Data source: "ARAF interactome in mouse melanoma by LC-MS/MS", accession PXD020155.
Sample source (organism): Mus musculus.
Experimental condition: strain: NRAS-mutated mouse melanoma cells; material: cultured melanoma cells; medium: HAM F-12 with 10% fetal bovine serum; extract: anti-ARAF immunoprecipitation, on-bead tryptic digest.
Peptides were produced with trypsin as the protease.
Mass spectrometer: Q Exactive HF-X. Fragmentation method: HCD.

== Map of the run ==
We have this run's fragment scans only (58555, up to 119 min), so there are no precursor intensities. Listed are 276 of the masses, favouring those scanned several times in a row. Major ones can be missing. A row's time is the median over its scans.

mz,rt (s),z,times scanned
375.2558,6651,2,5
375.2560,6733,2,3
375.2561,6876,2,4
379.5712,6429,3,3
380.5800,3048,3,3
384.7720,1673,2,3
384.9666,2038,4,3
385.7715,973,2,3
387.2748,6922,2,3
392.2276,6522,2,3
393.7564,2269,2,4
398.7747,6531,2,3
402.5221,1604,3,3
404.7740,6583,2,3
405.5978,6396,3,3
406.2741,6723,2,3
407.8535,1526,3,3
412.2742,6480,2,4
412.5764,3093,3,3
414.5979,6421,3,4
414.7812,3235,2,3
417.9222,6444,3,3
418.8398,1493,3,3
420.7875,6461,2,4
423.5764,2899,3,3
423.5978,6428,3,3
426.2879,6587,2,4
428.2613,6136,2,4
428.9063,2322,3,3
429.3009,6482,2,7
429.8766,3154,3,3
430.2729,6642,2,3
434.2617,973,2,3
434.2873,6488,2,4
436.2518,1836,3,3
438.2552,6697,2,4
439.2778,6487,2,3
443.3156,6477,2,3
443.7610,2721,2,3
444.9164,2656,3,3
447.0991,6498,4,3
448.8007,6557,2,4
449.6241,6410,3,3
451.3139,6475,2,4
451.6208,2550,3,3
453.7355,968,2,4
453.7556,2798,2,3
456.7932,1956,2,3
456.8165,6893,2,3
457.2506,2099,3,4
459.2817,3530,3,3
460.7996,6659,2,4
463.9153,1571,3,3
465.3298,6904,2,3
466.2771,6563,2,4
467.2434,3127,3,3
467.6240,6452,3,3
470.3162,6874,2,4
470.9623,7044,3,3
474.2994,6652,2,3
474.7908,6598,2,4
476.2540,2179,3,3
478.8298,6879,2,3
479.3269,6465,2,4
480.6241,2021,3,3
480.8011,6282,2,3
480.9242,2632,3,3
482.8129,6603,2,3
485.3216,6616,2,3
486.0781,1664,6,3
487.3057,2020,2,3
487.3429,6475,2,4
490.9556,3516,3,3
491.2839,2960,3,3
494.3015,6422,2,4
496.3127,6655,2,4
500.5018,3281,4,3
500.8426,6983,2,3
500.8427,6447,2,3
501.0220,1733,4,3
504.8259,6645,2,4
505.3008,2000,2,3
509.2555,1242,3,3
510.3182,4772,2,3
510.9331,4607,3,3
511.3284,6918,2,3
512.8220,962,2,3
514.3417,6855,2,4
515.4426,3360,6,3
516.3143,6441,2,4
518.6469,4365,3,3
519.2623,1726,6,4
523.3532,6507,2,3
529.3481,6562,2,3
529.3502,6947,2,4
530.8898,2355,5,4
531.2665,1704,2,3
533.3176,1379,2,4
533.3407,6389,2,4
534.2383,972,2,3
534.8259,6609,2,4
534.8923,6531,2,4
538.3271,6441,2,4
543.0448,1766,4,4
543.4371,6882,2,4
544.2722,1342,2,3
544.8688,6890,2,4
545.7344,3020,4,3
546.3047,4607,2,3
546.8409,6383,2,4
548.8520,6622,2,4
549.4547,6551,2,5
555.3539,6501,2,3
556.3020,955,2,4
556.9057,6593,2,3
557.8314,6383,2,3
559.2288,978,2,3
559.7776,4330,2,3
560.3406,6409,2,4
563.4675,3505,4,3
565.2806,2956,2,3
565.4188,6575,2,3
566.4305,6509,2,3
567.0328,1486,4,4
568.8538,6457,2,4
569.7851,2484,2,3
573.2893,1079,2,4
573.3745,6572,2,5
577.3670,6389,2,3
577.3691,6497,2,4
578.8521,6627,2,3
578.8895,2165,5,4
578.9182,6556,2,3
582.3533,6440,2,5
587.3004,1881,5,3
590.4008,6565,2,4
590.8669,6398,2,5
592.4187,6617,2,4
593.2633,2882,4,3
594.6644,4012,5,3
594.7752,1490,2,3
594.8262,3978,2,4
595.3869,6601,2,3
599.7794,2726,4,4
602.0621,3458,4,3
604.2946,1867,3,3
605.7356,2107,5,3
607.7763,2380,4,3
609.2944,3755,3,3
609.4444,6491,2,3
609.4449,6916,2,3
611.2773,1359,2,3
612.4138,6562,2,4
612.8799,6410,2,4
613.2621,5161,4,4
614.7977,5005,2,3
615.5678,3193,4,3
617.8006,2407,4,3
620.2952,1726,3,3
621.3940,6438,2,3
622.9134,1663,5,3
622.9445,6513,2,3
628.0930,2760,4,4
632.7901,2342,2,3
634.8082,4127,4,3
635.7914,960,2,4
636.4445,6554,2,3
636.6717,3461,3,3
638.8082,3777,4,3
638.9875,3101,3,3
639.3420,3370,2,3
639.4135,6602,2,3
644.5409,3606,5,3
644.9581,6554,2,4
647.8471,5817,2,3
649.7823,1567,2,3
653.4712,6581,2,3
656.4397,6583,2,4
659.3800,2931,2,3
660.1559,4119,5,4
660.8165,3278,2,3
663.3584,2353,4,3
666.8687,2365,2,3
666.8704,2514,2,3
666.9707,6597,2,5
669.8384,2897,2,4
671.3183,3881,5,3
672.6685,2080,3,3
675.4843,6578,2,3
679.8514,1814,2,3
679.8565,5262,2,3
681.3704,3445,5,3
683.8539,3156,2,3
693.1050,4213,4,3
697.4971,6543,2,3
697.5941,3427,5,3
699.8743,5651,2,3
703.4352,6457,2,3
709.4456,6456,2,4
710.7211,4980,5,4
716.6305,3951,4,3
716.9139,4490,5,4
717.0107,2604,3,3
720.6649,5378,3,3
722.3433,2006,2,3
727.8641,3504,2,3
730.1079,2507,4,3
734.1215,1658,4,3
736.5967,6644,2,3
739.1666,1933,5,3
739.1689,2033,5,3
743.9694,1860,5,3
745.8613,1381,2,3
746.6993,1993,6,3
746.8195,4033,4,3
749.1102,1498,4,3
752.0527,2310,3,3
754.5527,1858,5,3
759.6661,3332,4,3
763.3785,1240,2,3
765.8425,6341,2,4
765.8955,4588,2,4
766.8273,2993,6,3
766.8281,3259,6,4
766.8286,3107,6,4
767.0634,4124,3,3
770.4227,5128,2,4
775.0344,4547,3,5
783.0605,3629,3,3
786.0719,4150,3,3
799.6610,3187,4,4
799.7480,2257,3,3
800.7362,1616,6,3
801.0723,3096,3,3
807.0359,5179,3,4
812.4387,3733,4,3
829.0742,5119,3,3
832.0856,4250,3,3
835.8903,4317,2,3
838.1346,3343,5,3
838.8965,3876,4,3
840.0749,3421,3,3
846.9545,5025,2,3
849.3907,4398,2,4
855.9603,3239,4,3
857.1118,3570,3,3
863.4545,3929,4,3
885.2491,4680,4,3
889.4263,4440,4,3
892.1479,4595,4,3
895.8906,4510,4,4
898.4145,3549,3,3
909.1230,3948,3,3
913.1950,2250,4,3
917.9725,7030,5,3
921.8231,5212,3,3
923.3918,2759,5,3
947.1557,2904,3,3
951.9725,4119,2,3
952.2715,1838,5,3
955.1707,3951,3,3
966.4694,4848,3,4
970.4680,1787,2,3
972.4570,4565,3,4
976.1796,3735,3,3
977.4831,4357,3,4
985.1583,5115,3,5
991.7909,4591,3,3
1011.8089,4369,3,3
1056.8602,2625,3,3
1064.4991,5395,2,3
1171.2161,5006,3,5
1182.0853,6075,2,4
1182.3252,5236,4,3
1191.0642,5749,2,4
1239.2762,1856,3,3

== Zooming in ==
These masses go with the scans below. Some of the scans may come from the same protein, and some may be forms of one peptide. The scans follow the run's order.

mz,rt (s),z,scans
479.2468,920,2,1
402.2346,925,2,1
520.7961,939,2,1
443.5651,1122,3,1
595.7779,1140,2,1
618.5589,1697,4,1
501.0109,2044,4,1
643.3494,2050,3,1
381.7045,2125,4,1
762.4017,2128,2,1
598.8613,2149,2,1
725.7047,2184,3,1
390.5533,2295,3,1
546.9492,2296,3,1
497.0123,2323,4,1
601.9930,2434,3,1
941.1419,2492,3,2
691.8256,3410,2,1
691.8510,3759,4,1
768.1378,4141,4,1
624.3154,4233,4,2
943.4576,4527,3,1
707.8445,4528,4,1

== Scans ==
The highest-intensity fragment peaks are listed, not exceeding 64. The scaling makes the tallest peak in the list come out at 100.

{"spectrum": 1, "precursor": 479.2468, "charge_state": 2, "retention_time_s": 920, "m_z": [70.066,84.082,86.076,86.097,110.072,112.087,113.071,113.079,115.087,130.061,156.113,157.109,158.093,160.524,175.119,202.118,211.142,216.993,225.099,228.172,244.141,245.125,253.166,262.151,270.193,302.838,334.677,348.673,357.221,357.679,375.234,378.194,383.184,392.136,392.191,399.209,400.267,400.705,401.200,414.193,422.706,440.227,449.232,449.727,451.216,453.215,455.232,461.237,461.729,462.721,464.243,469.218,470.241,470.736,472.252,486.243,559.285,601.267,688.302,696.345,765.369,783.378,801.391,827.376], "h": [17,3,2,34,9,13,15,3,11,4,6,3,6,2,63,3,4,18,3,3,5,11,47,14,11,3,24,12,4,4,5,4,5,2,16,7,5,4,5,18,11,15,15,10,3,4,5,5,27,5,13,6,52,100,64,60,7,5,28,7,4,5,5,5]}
Candidate sequences: {"LRSDSHSR": "99%"}
Explained peaks: 86.097: imm L/I, 110.072: imm H, 112.087: imm R-NH3, 157.109: y1-H2O, 158.093: y1-NH3, 175.119: y1, 225.099: internal SH, 244.141: y2-H2O, 245.125: y2-NH3, 253.166: b2-NH3, 262.151: y2, 270.193: b2, 348.673: b6++, 357.221: b3, 383.184: b7-H2O++, 392.191: b7++, 399.209: y3, 414.193: y7-NH3++, 422.706: y7++, 455.232: b4-NH3, 469.218: y4-NH3, 470.241: p-H2O++, 470.736: p-NH3++, 472.252: b4, 486.243: y4, 559.285: b5, 601.267: y5, 688.302: y6, 696.345: b6, 765.369: b7-H2O, 783.378: b7, 827.376: y7-NH3

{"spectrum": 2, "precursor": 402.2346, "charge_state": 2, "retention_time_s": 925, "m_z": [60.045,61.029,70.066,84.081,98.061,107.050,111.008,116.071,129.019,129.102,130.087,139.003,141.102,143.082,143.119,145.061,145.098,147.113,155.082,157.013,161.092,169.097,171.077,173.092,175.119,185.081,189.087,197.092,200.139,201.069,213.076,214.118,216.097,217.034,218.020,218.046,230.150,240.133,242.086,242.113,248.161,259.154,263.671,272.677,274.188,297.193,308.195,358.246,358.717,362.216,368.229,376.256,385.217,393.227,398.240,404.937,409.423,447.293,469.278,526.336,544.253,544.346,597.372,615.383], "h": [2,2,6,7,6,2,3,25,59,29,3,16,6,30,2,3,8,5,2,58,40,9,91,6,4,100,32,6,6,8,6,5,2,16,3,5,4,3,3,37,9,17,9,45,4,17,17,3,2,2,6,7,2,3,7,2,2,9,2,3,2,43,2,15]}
Candidate sequences: {"STAPAKTK": "99%"}
Explained peaks: 60.045: a1, 70.066: imm P, 84.081: imm K-NH3, 129.102: y1-H2O, 130.087: y1-NH3, 141.102: internal AP-CO, 145.098: internal TA-CO, 147.113: y1, 155.082: internal TA-H2O, 161.092: a2, 169.097: internal AP, 171.077: b2-H2O, 173.092: internal TA, 189.087: b2, 200.139: internal AK, 230.150: y2-H2O, 240.133: internal APA, 242.113: b3-H2O, 248.161: y2, 263.671: y5-H2O++, 272.677: y5++, 297.193: internal PAK, 308.195: y6++, 358.246: y3-H2O, 358.717: y7++, 368.229: internal APAK, 376.256: y3, 393.227: p-H2O++, 398.240: internal PAKT, 447.293: y4, 526.336: y5-H2O, 544.346: y5, 597.372: y6-H2O, 615.383: y6

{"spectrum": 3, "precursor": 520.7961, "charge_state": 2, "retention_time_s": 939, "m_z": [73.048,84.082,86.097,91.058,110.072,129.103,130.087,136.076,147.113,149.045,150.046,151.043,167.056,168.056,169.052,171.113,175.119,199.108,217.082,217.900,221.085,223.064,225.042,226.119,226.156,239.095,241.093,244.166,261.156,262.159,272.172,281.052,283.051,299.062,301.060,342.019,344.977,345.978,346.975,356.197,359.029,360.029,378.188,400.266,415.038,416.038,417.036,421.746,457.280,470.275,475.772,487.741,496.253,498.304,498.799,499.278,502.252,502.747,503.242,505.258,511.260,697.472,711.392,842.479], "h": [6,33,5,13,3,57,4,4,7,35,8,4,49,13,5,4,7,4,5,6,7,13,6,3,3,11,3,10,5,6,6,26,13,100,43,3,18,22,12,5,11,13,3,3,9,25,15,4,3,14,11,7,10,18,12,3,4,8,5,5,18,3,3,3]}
Candidate sequences: {"TPADQKKPR": "90%"}
Explained peaks: 84.082: imm K-NH3, 171.113: a2, 175.119: y1, 199.108: b2, 272.172: y2, 400.266: y3, 421.746: y7++, 470.275: y8++, 842.479: y7

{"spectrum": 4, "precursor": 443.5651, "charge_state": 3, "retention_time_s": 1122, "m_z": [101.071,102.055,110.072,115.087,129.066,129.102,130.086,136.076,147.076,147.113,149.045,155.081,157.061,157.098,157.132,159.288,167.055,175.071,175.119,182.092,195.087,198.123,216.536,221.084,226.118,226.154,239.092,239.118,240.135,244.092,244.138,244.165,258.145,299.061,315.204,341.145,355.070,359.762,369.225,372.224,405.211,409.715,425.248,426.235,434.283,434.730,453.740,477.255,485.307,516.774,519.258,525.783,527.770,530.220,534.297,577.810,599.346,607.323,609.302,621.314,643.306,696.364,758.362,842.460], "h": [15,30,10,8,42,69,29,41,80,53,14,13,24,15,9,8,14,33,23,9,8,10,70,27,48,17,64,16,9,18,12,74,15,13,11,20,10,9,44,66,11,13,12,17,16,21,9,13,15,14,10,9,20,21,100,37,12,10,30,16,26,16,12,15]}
Candidate sequences: {"SSSPQDKNLPQK": "99%"}
Explained peaks: 101.071: imm Q, 129.102: y1-H2O, 130.086: y1-NH3, 147.076: a2, 147.113: y1, 157.061: b2-H2O, 175.071: b2, 244.092: b3-H2O, 258.145: y2-NH3, 341.145: b4-H2O, 372.224: y3, 477.255: y8-NH3++, 485.307: y4, 525.783: y9-NH3++, 534.297: y9++, 577.810: y10++, 599.346: y5, 696.364: internal PQDKNL, 842.460: y7

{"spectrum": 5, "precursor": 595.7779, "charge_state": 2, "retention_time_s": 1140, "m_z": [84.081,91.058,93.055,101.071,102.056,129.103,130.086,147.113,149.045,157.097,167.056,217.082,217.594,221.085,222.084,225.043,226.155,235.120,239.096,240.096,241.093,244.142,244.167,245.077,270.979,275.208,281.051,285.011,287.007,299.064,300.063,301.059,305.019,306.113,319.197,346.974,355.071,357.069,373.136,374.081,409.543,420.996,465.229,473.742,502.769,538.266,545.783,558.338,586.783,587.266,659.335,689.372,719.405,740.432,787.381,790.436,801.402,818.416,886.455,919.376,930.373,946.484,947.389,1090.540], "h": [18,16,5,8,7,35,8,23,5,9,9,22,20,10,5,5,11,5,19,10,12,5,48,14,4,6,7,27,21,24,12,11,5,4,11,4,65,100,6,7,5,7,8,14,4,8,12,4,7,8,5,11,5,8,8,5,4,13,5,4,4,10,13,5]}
Candidate sequences: {"DEQEMRASPK": "99%"}
Explained peaks: 84.081: imm K-NH3, 101.071: imm Q, 102.056: imm E, 129.103: y1-H2O, 130.086: y1-NH3, 147.113: y1, 217.082: a2, 226.155: y2-H2O, 244.167: y2, 245.077: b2, 373.136: b3, 465.229: y8-NH3++, 473.742: y8++, 538.266: y9++, 558.338: y5, 587.266: p-NH3++, 689.372: y6, 801.402: y7-NH3, 818.416: y7, 930.373: b8-NH3, 946.484: y8, 947.389: b8

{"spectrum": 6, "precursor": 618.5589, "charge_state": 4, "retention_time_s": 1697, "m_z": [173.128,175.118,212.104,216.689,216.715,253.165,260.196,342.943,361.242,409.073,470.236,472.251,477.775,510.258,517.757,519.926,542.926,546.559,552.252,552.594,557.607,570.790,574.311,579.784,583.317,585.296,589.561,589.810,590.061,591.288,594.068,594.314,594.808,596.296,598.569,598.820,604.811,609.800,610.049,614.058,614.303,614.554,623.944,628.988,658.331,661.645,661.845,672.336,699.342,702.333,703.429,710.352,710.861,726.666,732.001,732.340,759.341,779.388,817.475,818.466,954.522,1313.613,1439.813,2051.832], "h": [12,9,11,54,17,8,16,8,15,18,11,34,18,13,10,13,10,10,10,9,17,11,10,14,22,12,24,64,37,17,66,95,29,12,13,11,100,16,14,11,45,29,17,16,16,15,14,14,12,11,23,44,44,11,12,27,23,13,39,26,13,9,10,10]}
Candidate sequences: {"LRSDSHSRSLS[Phospho]PNHNTLQTLK": "65%", "LRSDSHSRS[Phospho]LSPNHNTLQTLK": "25%", "LRSDS[Phospho]HSRSLSPNHNTLQTLK": "5%"}
Explained peaks, assuming the first: 253.165: b2-NH3, 260.196: y2, 361.242: y3, 470.236: b8++, 472.251: b4, 477.775: y8++, 552.252: b14+++, 574.311: y10-H2O++, 583.317: y10++, 594.068: p-H3PO4++++, 594.314: p-H3PO4++++ iso1, 604.811: b11-H3PO4++, 614.058: p-H2O++++, 614.303: p-NH3++++, 614.554: p-NH3++++ iso1, 623.944: b16+++, 661.645: b17+++, 702.333: b12++, 703.429: y6, 710.352: b13-H3PO4++, 759.341: b13++, 817.475: y7, 954.522: y8

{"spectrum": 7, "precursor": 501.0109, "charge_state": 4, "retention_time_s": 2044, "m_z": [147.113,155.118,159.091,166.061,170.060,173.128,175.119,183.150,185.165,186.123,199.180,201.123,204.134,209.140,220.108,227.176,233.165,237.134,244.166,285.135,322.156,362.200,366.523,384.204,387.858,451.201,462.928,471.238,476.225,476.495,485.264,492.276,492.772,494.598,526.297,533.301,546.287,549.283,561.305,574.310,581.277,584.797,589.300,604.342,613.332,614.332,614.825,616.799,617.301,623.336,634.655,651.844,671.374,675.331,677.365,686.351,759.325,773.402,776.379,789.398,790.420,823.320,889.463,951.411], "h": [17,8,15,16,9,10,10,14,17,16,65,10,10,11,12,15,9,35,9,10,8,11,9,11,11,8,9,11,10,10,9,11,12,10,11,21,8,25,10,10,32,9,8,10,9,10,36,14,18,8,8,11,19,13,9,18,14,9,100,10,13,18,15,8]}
Candidate sequences: {"VHFSIGKAPLKDEQEM[Oxidation]R": "99%"}
Explained peaks: 175.119: y1, 209.140: a2, 237.134: b2, 322.156: y2, 384.204: b3, 387.858: y9+++, 451.201: y3, 471.238: b4, 549.283: y9-CH4SO++, 581.277: y9++, 584.797: y10-CH4SO++, 616.799: y10++, 617.301: y10++ iso1, 623.336: b6-H2O, 634.655: y16+++, 759.325: y6-CH4SO, 823.320: y6, 951.411: y7
Looks chimeric with: LITEDVQGK, 2+, precursor 501.78. Ions: 147.113: y1, 204.134: y2, 227.176: b2, 546.287: y5, 675.331: y6, 776.379: y7, 889.463: y8

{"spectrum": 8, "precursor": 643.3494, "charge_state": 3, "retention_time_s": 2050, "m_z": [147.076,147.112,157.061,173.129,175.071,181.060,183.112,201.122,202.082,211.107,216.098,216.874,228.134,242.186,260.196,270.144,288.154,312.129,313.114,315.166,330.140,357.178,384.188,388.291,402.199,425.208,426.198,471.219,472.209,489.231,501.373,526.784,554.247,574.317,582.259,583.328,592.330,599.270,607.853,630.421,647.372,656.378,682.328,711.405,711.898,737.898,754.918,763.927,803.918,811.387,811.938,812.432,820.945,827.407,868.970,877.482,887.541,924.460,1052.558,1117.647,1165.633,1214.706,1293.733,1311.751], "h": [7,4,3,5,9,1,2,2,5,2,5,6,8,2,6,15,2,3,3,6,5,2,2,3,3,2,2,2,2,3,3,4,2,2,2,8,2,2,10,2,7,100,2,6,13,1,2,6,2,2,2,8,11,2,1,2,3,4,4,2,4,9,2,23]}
Candidate sequences: {"SSLNSQPPTEEKEIKLK": "99%"}
Explained peaks: 147.076: a2, 147.112: y1, 157.061: b2-H2O, 173.129: internal SL-CO, 175.071: b2, 183.112: internal SL-H2O, 201.122: internal SL, 202.082: internal NS, 216.098: internal SQ, 228.134: internal LN, 242.186: y2-H2O, 260.196: y2, 270.144: b3-H2O, 288.154: b3, 312.129: internal NSQ-H2O, 315.166: internal SLN, 330.140: internal NSQ, 384.188: b4-H2O, 388.291: y3, 402.199: b4, 471.219: b5-H2O, 472.209: b5-NH3, 489.231: b5, 501.373: y4, 554.247: internal PPTEE, 599.270: b6-H2O, 607.853: y10++, 630.421: y5, 647.372: y11-H2O++, 656.378: y11++, 711.405: y12-H2O++, 711.898: y12-NH3++, 754.918: y13-H2O++, 763.927: y13++, 811.387: b8, 811.938: y14-H2O++, 812.432: y14-NH3++, 820.945: y14++, 868.970: y15-NH3++, 877.482: y15++, 887.541: y7, 1117.647: y9, 1214.706: y10, 1293.733: y11-H2O, 1311.751: y11

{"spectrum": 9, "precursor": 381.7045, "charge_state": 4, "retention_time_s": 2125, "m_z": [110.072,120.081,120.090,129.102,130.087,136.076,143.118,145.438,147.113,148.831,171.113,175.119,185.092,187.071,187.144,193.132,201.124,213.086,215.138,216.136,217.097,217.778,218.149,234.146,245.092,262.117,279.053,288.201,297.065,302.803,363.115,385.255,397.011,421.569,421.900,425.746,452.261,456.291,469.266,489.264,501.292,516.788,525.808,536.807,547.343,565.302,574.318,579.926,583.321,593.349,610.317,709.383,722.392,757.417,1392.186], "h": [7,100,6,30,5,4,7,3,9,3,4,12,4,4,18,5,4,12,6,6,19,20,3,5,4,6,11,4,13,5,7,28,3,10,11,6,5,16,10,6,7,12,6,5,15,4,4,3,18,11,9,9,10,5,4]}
Candidate sequences: {"FNPDLSKEHAPIR": "99%"}
Explained peaks: 110.072: imm H, 120.081: imm F, 175.119: y1, 185.092: internal PD-CO, 193.132: y3++, 201.124: internal LS, 213.086: internal PD, 216.136: internal SK, 245.092: b2-NH3, 262.117: b2, 288.201: y2, 385.255: y3, 421.569: y11+++, 421.900: y11+++ iso1, 425.746: y7++, 456.291: y4, 469.266: y8++, 525.808: y9++, 574.318: y10-H2O++, 583.321: y10++, 593.349: y5, 722.392: y6

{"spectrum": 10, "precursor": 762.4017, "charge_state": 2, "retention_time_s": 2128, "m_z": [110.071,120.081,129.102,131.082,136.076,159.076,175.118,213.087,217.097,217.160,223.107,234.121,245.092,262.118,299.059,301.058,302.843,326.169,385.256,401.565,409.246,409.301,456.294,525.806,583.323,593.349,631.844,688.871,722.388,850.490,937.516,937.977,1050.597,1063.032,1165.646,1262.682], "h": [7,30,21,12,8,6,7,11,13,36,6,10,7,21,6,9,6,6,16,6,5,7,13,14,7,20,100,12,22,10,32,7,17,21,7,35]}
The same neutral mass as scan 9, in a different charge state and at about the same time. Shared peaks include scan 9's b2, y1, y3, y4, y5, y6, y9++ and y10++.
Candidate sequences: {"FNPDLSKEHAPIR": "99%"}
Explained peaks: 110.071: imm H, 120.081: imm F, 175.118: y1, 213.087: internal PD, 234.121: a2, 245.092: b2-NH3, 262.118: b2, 326.169: internal PDL, 385.256: y3, 456.294: y4, 525.806: y9++, 583.323: y10++, 593.349: y5, 631.844: y11++, 688.871: y12++, 722.388: y6, 850.490: y7, 937.516: y8, 1050.597: y9, 1165.646: y10, 1262.682: y11

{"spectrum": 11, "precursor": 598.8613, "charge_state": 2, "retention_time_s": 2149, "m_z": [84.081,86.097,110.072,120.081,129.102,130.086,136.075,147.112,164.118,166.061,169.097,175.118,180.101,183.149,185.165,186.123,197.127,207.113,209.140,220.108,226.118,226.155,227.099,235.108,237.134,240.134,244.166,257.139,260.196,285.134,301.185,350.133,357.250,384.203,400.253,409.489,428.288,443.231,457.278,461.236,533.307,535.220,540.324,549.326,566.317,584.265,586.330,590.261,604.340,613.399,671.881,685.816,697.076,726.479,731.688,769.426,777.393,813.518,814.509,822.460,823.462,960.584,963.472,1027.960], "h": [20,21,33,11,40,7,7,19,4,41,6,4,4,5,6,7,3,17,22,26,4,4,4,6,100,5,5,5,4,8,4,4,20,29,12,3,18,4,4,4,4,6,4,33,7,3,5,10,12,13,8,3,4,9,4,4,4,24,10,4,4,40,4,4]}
Candidate sequences: {"VHFSIGKAPLK": "99%"}
Explained peaks: 84.081: imm K-NH3, 86.097: imm L/I, 110.072: imm H, 120.081: imm F, 129.102: y1-H2O, 130.086: y1-NH3, 147.112: y1, 169.097: internal AP, 186.123: internal GK, 207.113: internal FS-CO, 209.140: a2, 235.108: internal FS, 237.134: b2, 257.139: internal HF-CO, 260.196: y2, 285.134: internal HF, 357.250: y3, 384.203: b3, 428.288: y4, 540.324: y10-H2O++, 549.326: y10++, 613.399: y6, 726.479: y7, 769.426: b7, 813.518: y8, 822.460: b8-H2O, 960.584: y9

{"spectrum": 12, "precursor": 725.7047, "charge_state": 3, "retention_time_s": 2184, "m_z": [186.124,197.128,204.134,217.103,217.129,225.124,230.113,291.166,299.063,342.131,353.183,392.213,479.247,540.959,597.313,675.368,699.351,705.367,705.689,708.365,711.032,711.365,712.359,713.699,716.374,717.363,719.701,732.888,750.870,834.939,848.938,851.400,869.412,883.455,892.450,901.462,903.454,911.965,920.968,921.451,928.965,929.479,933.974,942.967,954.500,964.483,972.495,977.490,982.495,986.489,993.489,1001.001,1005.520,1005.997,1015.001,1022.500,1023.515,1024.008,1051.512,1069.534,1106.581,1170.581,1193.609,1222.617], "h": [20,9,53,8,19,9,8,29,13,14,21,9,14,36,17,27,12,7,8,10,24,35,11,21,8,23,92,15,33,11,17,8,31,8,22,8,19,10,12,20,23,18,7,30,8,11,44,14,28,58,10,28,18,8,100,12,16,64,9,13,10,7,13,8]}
Candidate sequences: {"[Gln->pyro-Glu]-QLQSDRGTISTSSRPVSTSGK": "99%"}
Explained peaks: 186.124: y2-H2O, 197.128: a2, 204.134: y2, 225.124: b2, 291.166: y3, 353.183: b3, 392.213: y4, 479.247: y5, 597.313: y12++, 675.368: y7, 719.701: p-H2O+++, 732.888: y15++, 750.870: b14++, 848.938: b16++, 851.400: b8-H2O, 869.412: b8, 883.455: b17-H2O++, 892.450: b17++, 901.462: y9-NH3, 903.454: y18-NH3++, 911.965: y18++, 933.974: b18-H2O++, 942.967: b18++, 954.500: a9, 964.483: b9-H2O, 977.490: b19-H2O++, 982.495: b9, 986.489: b19++, 1005.520: y10, 1005.997: b20-H2O++, 1015.001: b20++, 1051.512: b10-H2O, 1069.534: b10, 1106.581: y11, 1170.581: b11, 1193.609: y12

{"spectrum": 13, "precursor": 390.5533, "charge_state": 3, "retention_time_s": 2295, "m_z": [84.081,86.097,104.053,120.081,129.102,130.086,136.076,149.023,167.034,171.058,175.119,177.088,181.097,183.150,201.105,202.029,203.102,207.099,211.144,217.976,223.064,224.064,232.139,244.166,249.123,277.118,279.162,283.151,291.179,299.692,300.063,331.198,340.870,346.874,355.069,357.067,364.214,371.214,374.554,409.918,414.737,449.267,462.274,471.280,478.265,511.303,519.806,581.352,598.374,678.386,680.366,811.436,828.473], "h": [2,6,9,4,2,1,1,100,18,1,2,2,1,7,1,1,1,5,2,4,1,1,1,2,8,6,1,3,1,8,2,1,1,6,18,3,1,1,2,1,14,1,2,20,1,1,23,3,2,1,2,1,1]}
Candidate sequences: {"MPLTEPLRGR": "99%"}
Explained peaks: 86.097: imm L/I, 104.053: imm M, 175.119: y1, 201.105: a2, 232.139: y2, 291.179: y5-NH3++, 299.692: y5++, 346.874: y9+++, 364.214: y6++, 371.214: y3-NH3, 414.737: y7++, 462.274: y8-H2O++, 471.280: y8++, 519.806: y9++, 581.352: y5-NH3, 598.374: y5, 811.436: y7-NH3, 828.473: y7

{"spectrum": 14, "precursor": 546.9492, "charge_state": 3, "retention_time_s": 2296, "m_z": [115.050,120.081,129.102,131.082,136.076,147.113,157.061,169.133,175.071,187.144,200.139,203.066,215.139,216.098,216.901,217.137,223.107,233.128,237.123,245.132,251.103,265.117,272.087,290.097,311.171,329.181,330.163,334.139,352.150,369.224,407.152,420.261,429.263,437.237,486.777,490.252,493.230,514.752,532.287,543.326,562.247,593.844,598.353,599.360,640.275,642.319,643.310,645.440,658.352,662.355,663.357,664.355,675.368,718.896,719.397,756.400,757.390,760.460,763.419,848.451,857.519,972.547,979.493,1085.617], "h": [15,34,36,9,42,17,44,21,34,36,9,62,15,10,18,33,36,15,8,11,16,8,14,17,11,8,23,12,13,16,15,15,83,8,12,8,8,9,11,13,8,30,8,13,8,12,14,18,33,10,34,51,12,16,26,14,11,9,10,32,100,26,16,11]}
Candidate sequences: {"SDSYTLDPDTLRKK": "99%"}
Explained peaks: 129.102: y1-H2O, 136.076: imm Y, 147.113: y1, 175.071: a2, 203.066: b2, 272.087: b3-H2O, 290.097: b3, 330.163: internal TLD, 334.139: internal SYT-H2O, 352.150: internal SYT, 420.261: y7-H2O++, 429.263: y7++, 486.777: y8++, 493.230: internal YTLD, 593.844: y10++, 645.440: y5, 675.368: y11++, 718.896: y12++, 719.397: y12++ iso1, 760.460: y6, 857.519: y7, 972.547: y8

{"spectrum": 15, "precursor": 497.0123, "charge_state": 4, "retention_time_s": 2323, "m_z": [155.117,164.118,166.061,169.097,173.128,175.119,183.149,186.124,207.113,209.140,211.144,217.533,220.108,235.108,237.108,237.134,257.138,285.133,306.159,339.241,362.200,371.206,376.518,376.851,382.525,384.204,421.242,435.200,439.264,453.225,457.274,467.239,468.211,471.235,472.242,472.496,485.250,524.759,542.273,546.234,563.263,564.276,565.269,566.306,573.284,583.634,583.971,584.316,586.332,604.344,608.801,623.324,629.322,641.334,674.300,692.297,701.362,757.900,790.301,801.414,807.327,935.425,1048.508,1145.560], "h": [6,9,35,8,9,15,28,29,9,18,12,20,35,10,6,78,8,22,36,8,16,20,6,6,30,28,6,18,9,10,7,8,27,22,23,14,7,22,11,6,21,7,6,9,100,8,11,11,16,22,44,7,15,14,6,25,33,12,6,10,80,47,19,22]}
Against scan 7, this peptide measures about 15.99 Da lighter. Recurring here: that scan's b2, b3, b4 and y1. Shifted by that mass, divided by the ion's charge: scan 7's y2 to 306.159, y3 to 435.200, y6 to 807.327, y7 to 935.425, y9++ to 573.284.
Candidate sequences: {"VHFSIGKAPLKDEQEMR": "99%"}
Explained peaks: 169.097: internal AP, 175.119: y1, 183.149: internal PL-CO, 186.124: internal GK, 207.113: internal FS-CO, 209.140: a2, 211.144: internal PL, 235.108: internal FS, 237.134: b2, 257.138: internal HF-CO, 285.133: internal HF, 306.159: y2, 339.241: internal PLK, 382.525: y9+++, 384.204: b3, 435.200: y3, 453.225: b4-H2O, 468.211: y7++, 471.235: b4, 472.242: y16++++, 472.496: y16++++ iso1, 485.250: internal HFSI, 524.759: y8++, 546.234: y4-NH3, 563.263: y4, 564.276: y9-H2O++, 566.306: b5-H2O, 573.284: y9++, 583.634: y15+++, 583.971: y15+++ iso1, 584.316: b5, 608.801: y10++, 623.324: b6-H2O, 629.322: y16+++, 641.334: b6, 674.300: y5-H2O, 692.297: y5, 701.362: y12++, 757.900: y13++, 790.301: y6-NH3, 801.414: y14++, 807.327: y6, 935.425: y7, 1048.508: y8, 1145.560: y9

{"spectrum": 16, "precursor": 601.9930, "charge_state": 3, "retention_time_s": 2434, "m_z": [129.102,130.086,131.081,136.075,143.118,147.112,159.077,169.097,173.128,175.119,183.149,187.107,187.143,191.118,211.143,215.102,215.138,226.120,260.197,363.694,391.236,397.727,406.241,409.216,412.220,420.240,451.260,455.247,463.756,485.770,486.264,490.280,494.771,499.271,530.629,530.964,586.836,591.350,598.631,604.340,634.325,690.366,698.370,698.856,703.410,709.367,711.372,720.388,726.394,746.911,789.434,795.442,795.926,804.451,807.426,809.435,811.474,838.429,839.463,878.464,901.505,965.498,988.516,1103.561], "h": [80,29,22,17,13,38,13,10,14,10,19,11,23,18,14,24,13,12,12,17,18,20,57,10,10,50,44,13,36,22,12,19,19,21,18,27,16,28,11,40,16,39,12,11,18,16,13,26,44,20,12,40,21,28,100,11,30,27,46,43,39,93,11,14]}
Candidate sequences: {"KPRGTEGLSASESLMLK": "99%"}
Explained peaks: 129.102: y1-H2O, 130.086: y1-NH3, 131.081: internal GT-CO, 147.112: y1, 159.077: internal GT, 260.197: y2, 363.694: b7++, 391.236: y3, 420.240: b8++, 455.247: b9-NH3++, 463.756: b9++, 499.271: b10++, 591.350: y5, 698.370: b14-H2O++, 698.856: b14-NH3++, 709.367: b7-NH3, 720.388: y6, 726.394: b7, 807.426: y7, 811.474: a8, 838.429: y16++, 839.463: b8, 878.464: y8, 965.498: y9

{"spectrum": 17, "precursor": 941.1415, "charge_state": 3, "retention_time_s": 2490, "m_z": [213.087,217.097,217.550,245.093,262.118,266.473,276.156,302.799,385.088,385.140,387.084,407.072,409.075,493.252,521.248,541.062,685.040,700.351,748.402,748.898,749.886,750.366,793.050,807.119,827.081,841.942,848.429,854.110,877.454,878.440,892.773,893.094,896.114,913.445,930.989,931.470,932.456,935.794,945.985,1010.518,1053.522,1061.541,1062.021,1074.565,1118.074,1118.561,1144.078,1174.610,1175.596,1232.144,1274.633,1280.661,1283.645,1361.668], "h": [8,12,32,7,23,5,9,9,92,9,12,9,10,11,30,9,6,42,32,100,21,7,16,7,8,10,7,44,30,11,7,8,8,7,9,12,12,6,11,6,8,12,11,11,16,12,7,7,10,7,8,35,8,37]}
Relative to scan 9, the neutral mass is about 1297.61 Da heavier. The peaks in common include scan 9's b2. Moved by the same mass, divided by the ion's charge: that scan's y3++ to 841.942 (y15++ here), y7++ to 1074.565 (y19++ here), y8++ to 1118.074 (y20++ here), y9++ to 1174.610 (y21++ here), y10++ to 1232.144 (y22++ here).
Candidate sequences: {"FNPDLSKEHAPIRSSLNSQPPTEEK": "90%"}
Explained peaks: 245.093: b2-NH3, 262.118: b2, 276.156: y2, 700.351: y6, 841.942: y15++, 854.110: y23+++, 877.454: y16++, 913.445: b8-H2O, 931.470: b8, 945.985: y17++, 1010.518: y18++, 1061.541: b19++, 1074.565: y19++, 1118.074: y20++, 1174.610: y21++, 1232.144: y22++, 1280.661: y23++

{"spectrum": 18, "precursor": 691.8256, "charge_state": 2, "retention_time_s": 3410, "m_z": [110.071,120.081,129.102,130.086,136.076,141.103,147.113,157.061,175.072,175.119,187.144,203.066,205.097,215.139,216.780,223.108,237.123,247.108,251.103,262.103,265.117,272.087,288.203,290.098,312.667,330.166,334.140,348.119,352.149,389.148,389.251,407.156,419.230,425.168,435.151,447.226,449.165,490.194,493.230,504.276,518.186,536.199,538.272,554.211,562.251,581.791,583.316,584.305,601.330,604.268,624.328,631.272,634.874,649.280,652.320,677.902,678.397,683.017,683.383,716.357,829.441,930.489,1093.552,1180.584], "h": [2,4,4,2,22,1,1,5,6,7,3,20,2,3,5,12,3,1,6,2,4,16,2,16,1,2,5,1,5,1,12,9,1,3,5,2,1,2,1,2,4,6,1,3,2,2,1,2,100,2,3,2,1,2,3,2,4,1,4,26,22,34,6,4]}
Against scan 14, this peptide measures about 256.19 Da lighter. Shared peaks include that scan's b2 and b3. Shifted by that mass: scan 14's y5 to 389.251 (y3 here), y6 to 504.276 (y4 here), y7 to 601.330 (y5 here), y8 to 716.357 (y6 here).
Candidate sequences: {"SDSYTLDPDTLR": "99%"}
Explained peaks: 136.076: imm Y, 175.072: a2, 175.119: y1, 187.144: internal TL-CO, 203.066: b2, 215.139: internal TL, 223.108: internal SY-CO, 237.123: internal YT-CO, 247.108: internal YT-H2O, 251.103: internal SY, 262.103: a3, 265.117: internal YT, 272.087: b3-H2O, 288.203: y2, 290.098: b3, 330.166: internal TLD, 334.140: internal SYT-H2O, 352.149: internal SYT, 389.251: y3, 435.151: b4-H2O, 493.230: internal YTLD, 504.276: y4, 536.199: b5-H2O, 538.272: y9-H2O++, 554.211: b5, 581.791: y10-H2O++, 583.316: y5-H2O, 584.305: y5-NH3, 601.330: y5, 649.280: b6-H2O, 716.357: y6, 829.441: y7, 930.489: y8, 1093.552: y9, 1180.584: y10

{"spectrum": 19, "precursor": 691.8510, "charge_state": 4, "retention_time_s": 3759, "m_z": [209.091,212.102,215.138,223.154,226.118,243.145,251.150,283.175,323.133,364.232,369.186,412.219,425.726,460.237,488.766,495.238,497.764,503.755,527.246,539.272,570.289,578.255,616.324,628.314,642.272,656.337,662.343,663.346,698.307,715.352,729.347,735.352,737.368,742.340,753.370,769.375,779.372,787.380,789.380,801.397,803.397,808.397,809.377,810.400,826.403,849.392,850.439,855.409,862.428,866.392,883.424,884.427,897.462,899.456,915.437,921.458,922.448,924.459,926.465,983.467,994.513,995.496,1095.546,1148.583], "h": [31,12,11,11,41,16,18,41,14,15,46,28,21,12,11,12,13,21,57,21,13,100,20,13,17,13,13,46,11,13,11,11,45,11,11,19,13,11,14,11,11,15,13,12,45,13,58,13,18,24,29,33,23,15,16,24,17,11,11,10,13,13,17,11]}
Candidate sequences: {"NRHSLEISSALNM[Oxidation]FNIAPHGPDISK": "90%"}
Explained peaks: 369.186: b6++, 425.726: b7++, 460.237: b8-H2O++, 495.238: b4, 503.755: b9-H2O++, 539.272: b10-H2O++, 616.324: y6, 735.352: b13++, 737.368: b6, 753.370: y7, 826.403: y15-H2O++, 850.439: b7, 862.428: y16-NH3++, 921.458: y9, 922.448: b16++, 1095.546: b10, 1148.583: y11

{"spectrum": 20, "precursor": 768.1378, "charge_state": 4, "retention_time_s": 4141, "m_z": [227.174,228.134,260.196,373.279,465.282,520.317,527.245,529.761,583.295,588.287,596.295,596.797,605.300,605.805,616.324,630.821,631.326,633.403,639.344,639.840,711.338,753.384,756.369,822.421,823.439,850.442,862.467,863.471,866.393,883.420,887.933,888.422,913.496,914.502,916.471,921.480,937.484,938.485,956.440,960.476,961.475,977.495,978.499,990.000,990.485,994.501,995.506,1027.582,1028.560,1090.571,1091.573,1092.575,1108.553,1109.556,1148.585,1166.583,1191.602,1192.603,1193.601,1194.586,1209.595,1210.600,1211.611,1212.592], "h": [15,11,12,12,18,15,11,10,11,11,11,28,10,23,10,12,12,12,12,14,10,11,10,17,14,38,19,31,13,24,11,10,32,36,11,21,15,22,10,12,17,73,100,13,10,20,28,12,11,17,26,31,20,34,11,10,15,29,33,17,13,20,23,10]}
Against scan 19, this peptide measures about 305.15 Da heavier. Shared peaks include that scan's y6, y7 and y11. Shifted by that mass, divided by the ion's charge: that scan's b13++ to 887.933 (b15++ here).
Candidate sequences: {"LKNRHS[Phospho]LEISSALNMFNIAPHGPDISK": "70%", "something else": "30%"}
Explained peaks: 529.761: b8++, 616.324: y6, 639.344: y12-H2O++, 639.840: y12-H2O++ iso1, 753.384: y7, 822.421: b14++, 850.442: y8, 887.933: b15++, 921.480: y9, 961.475: b16++, 1148.585: y11

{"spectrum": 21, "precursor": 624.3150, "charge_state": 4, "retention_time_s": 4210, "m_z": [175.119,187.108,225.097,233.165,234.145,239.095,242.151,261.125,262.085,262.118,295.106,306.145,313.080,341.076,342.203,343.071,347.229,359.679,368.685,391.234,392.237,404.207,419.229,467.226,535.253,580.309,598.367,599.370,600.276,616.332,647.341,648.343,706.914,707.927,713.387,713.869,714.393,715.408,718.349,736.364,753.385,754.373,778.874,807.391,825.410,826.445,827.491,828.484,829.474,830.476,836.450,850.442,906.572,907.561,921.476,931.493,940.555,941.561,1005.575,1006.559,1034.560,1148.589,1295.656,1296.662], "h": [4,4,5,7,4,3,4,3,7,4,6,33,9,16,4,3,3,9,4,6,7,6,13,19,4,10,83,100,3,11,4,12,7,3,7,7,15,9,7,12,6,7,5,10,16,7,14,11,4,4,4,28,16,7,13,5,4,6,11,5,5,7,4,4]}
Against scan 19, this peptide measures about 270.14 Da lighter. The peaks in common include scan 19's y6, y7, y9 and y11. Moved by the same mass: scan 19's b4 to 225.097 (b2 here), b6 to 467.226 (b4 here), b7 to 580.309 (b5 here), b10 to 825.410 (b8 here).
Candidate sequences: {"HSLEISSALNM[Oxidation]FNIAPHGPDISK": "99%"}
Explained peaks: 225.097: b2, 234.145: y2, 347.229: y3, 368.685: b7-H2O++, 404.207: b8-H2O++, 467.226: b4, 580.309: b5, 616.332: y6, 648.343: y12++, 736.364: b7-H2O, 753.385: y7, 754.373: b7, 778.874: y14++, 807.391: b8-H2O, 825.410: b8, 850.442: y8, 921.476: y9, 1034.560: y10, 1148.589: y11, 1295.656: y12, 1296.662: y12 iso1

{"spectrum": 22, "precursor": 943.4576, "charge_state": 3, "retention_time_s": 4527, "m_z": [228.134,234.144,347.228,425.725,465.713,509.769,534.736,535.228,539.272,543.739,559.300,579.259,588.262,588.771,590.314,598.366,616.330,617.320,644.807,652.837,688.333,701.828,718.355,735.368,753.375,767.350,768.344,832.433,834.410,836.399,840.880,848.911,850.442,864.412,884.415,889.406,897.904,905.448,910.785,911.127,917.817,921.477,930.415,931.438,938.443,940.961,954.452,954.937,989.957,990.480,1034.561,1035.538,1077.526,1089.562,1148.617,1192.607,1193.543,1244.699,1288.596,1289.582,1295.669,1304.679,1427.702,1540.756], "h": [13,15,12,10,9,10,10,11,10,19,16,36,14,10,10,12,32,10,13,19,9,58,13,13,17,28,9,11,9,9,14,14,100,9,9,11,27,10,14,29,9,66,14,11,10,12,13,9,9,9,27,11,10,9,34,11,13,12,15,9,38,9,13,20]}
Candidate sequences: no reliable match

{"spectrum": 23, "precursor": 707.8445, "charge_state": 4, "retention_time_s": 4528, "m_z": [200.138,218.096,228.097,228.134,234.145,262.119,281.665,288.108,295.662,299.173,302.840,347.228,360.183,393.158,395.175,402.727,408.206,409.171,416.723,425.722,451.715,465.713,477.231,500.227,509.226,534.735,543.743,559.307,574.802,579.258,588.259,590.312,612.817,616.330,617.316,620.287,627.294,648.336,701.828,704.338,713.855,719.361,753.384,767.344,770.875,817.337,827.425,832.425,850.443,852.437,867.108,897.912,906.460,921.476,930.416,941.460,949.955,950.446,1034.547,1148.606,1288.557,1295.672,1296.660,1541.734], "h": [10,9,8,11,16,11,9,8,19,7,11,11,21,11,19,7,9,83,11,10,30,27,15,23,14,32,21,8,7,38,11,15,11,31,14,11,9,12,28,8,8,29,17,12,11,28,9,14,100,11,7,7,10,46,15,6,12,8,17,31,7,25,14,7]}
Against scan 19, this peptide measures about 63.97 Da heavier. Recurring here: scan 19's y6, y7, y9 and y11. Moved by the same mass, divided by the ion's charge: that scan's b13++ to 767.344.
Candidate sequences: {"NRHS[Phospho]LEISSALNMFNIAPHGPDISK": "99%"}
Explained peaks: 200.138: internal LN-CO, 228.134: internal LN, 234.145: y2, 262.119: internal FN, 288.108: b4++, 295.662: b5-H3PO4++, 299.173: internal ALN, 347.228: y3, 360.183: b6-H3PO4++, 393.158: internal NMF, 408.206: b3, 409.171: b6++, 416.723: b7-H3PO4++, 425.722: y8++, 465.713: b7++, 477.231: b4-H3PO4, 500.227: b8-H2O++, 509.226: b8++, 543.743: b9-H2O++, 559.307: y5, 574.802: y11++, 579.258: b10-H2O++, 588.259: b10++, 590.312: b5-H3PO4, 616.330: y6, 648.336: y12++, 701.828: b12++, 713.855: y13++, 719.361: b6-H3PO4, 753.384: y7, 767.344: b13++, 770.875: y14++, 817.337: b6, 827.425: y15++, 832.425: y8-H2O, 850.443: y8, 897.912: b15++, 906.460: y17++, 921.476: y9, 930.416: b7, 941.460: y18-NH3++, 1034.547: y10, 1148.606: y11, 1295.672: y12

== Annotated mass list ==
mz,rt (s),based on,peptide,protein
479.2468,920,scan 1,LRSDSHSR,Mycbp2
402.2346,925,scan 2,STAPAKTK,Mycbp2
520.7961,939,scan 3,TPADQKKPR,Mycbp2
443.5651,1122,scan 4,SSSPQDKNLPQK,Mycbp2
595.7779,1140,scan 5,DEQEMRASPK,Mycbp2
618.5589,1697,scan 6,LRSDSHSRSLS[Phospho]PNHNTLQTLK (site uncertain),Mycbp2
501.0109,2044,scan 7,VHFSIGKAPLKDEQEM[Oxidation]R,Mycbp2
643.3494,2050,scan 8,SSLNSQPPTEEKEIKLK,Mycbp2
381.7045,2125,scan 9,FNPDLSKEHAPIR,Mycbp2
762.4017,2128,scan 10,FNPDLSKEHAPIR,Mycbp2
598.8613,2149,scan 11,VHFSIGKAPLK,Mycbp2
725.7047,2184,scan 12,[Gln->pyro-Glu]-QLQSDRGTISTSSRPVSTSGK,Mycbp2
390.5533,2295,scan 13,MPLTEPLRGR,Mycbp2
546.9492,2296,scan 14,SDSYTLDPDTLRKK,Mycbp2
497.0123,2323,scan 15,VHFSIGKAPLKDEQEMR,Mycbp2
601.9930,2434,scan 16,KPRGTEGLSASESLMLK,Mycbp2
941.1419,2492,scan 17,FNPDLSKEHAPIRSSLNSQPPTEEK,Mycbp2
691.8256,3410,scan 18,SDSYTLDPDTLR,Mycbp2
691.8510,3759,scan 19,NRHSLEISSALNM[Oxidation]FNIAPHGPDISK,Mycbp2
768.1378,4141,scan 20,LKNRHS[Phospho]LEISSALNMFNIAPHGPDISK (uncertain),"Mycbp2, if the peptide is right"
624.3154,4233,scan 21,HSLEISSALNM[Oxidation]FNIAPHGPDISK,Mycbp2
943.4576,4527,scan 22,no label,-
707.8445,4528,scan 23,NRHS[Phospho]LEISSALNMFNIAPHGPDISK,Mycbp2

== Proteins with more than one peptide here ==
- Scans 1, 2, 3, 4, 5, 6, 7, 8, 9, 10, 11, 12, 13, 14, 15, 16, 17, 18, 19, 21 and 23: 18 peptides of E3 ubiquitin-protein ligase MYCBP2 (Mycbp2, Q7TPH6). These scans cover residues 2783-2803, 2823-2845, 2851-2871, 2914-2933, 2943-2956, 2958-2967, 3039-3059 and 3129-3183 of its 4749 residues. Scan 20 may belong here too.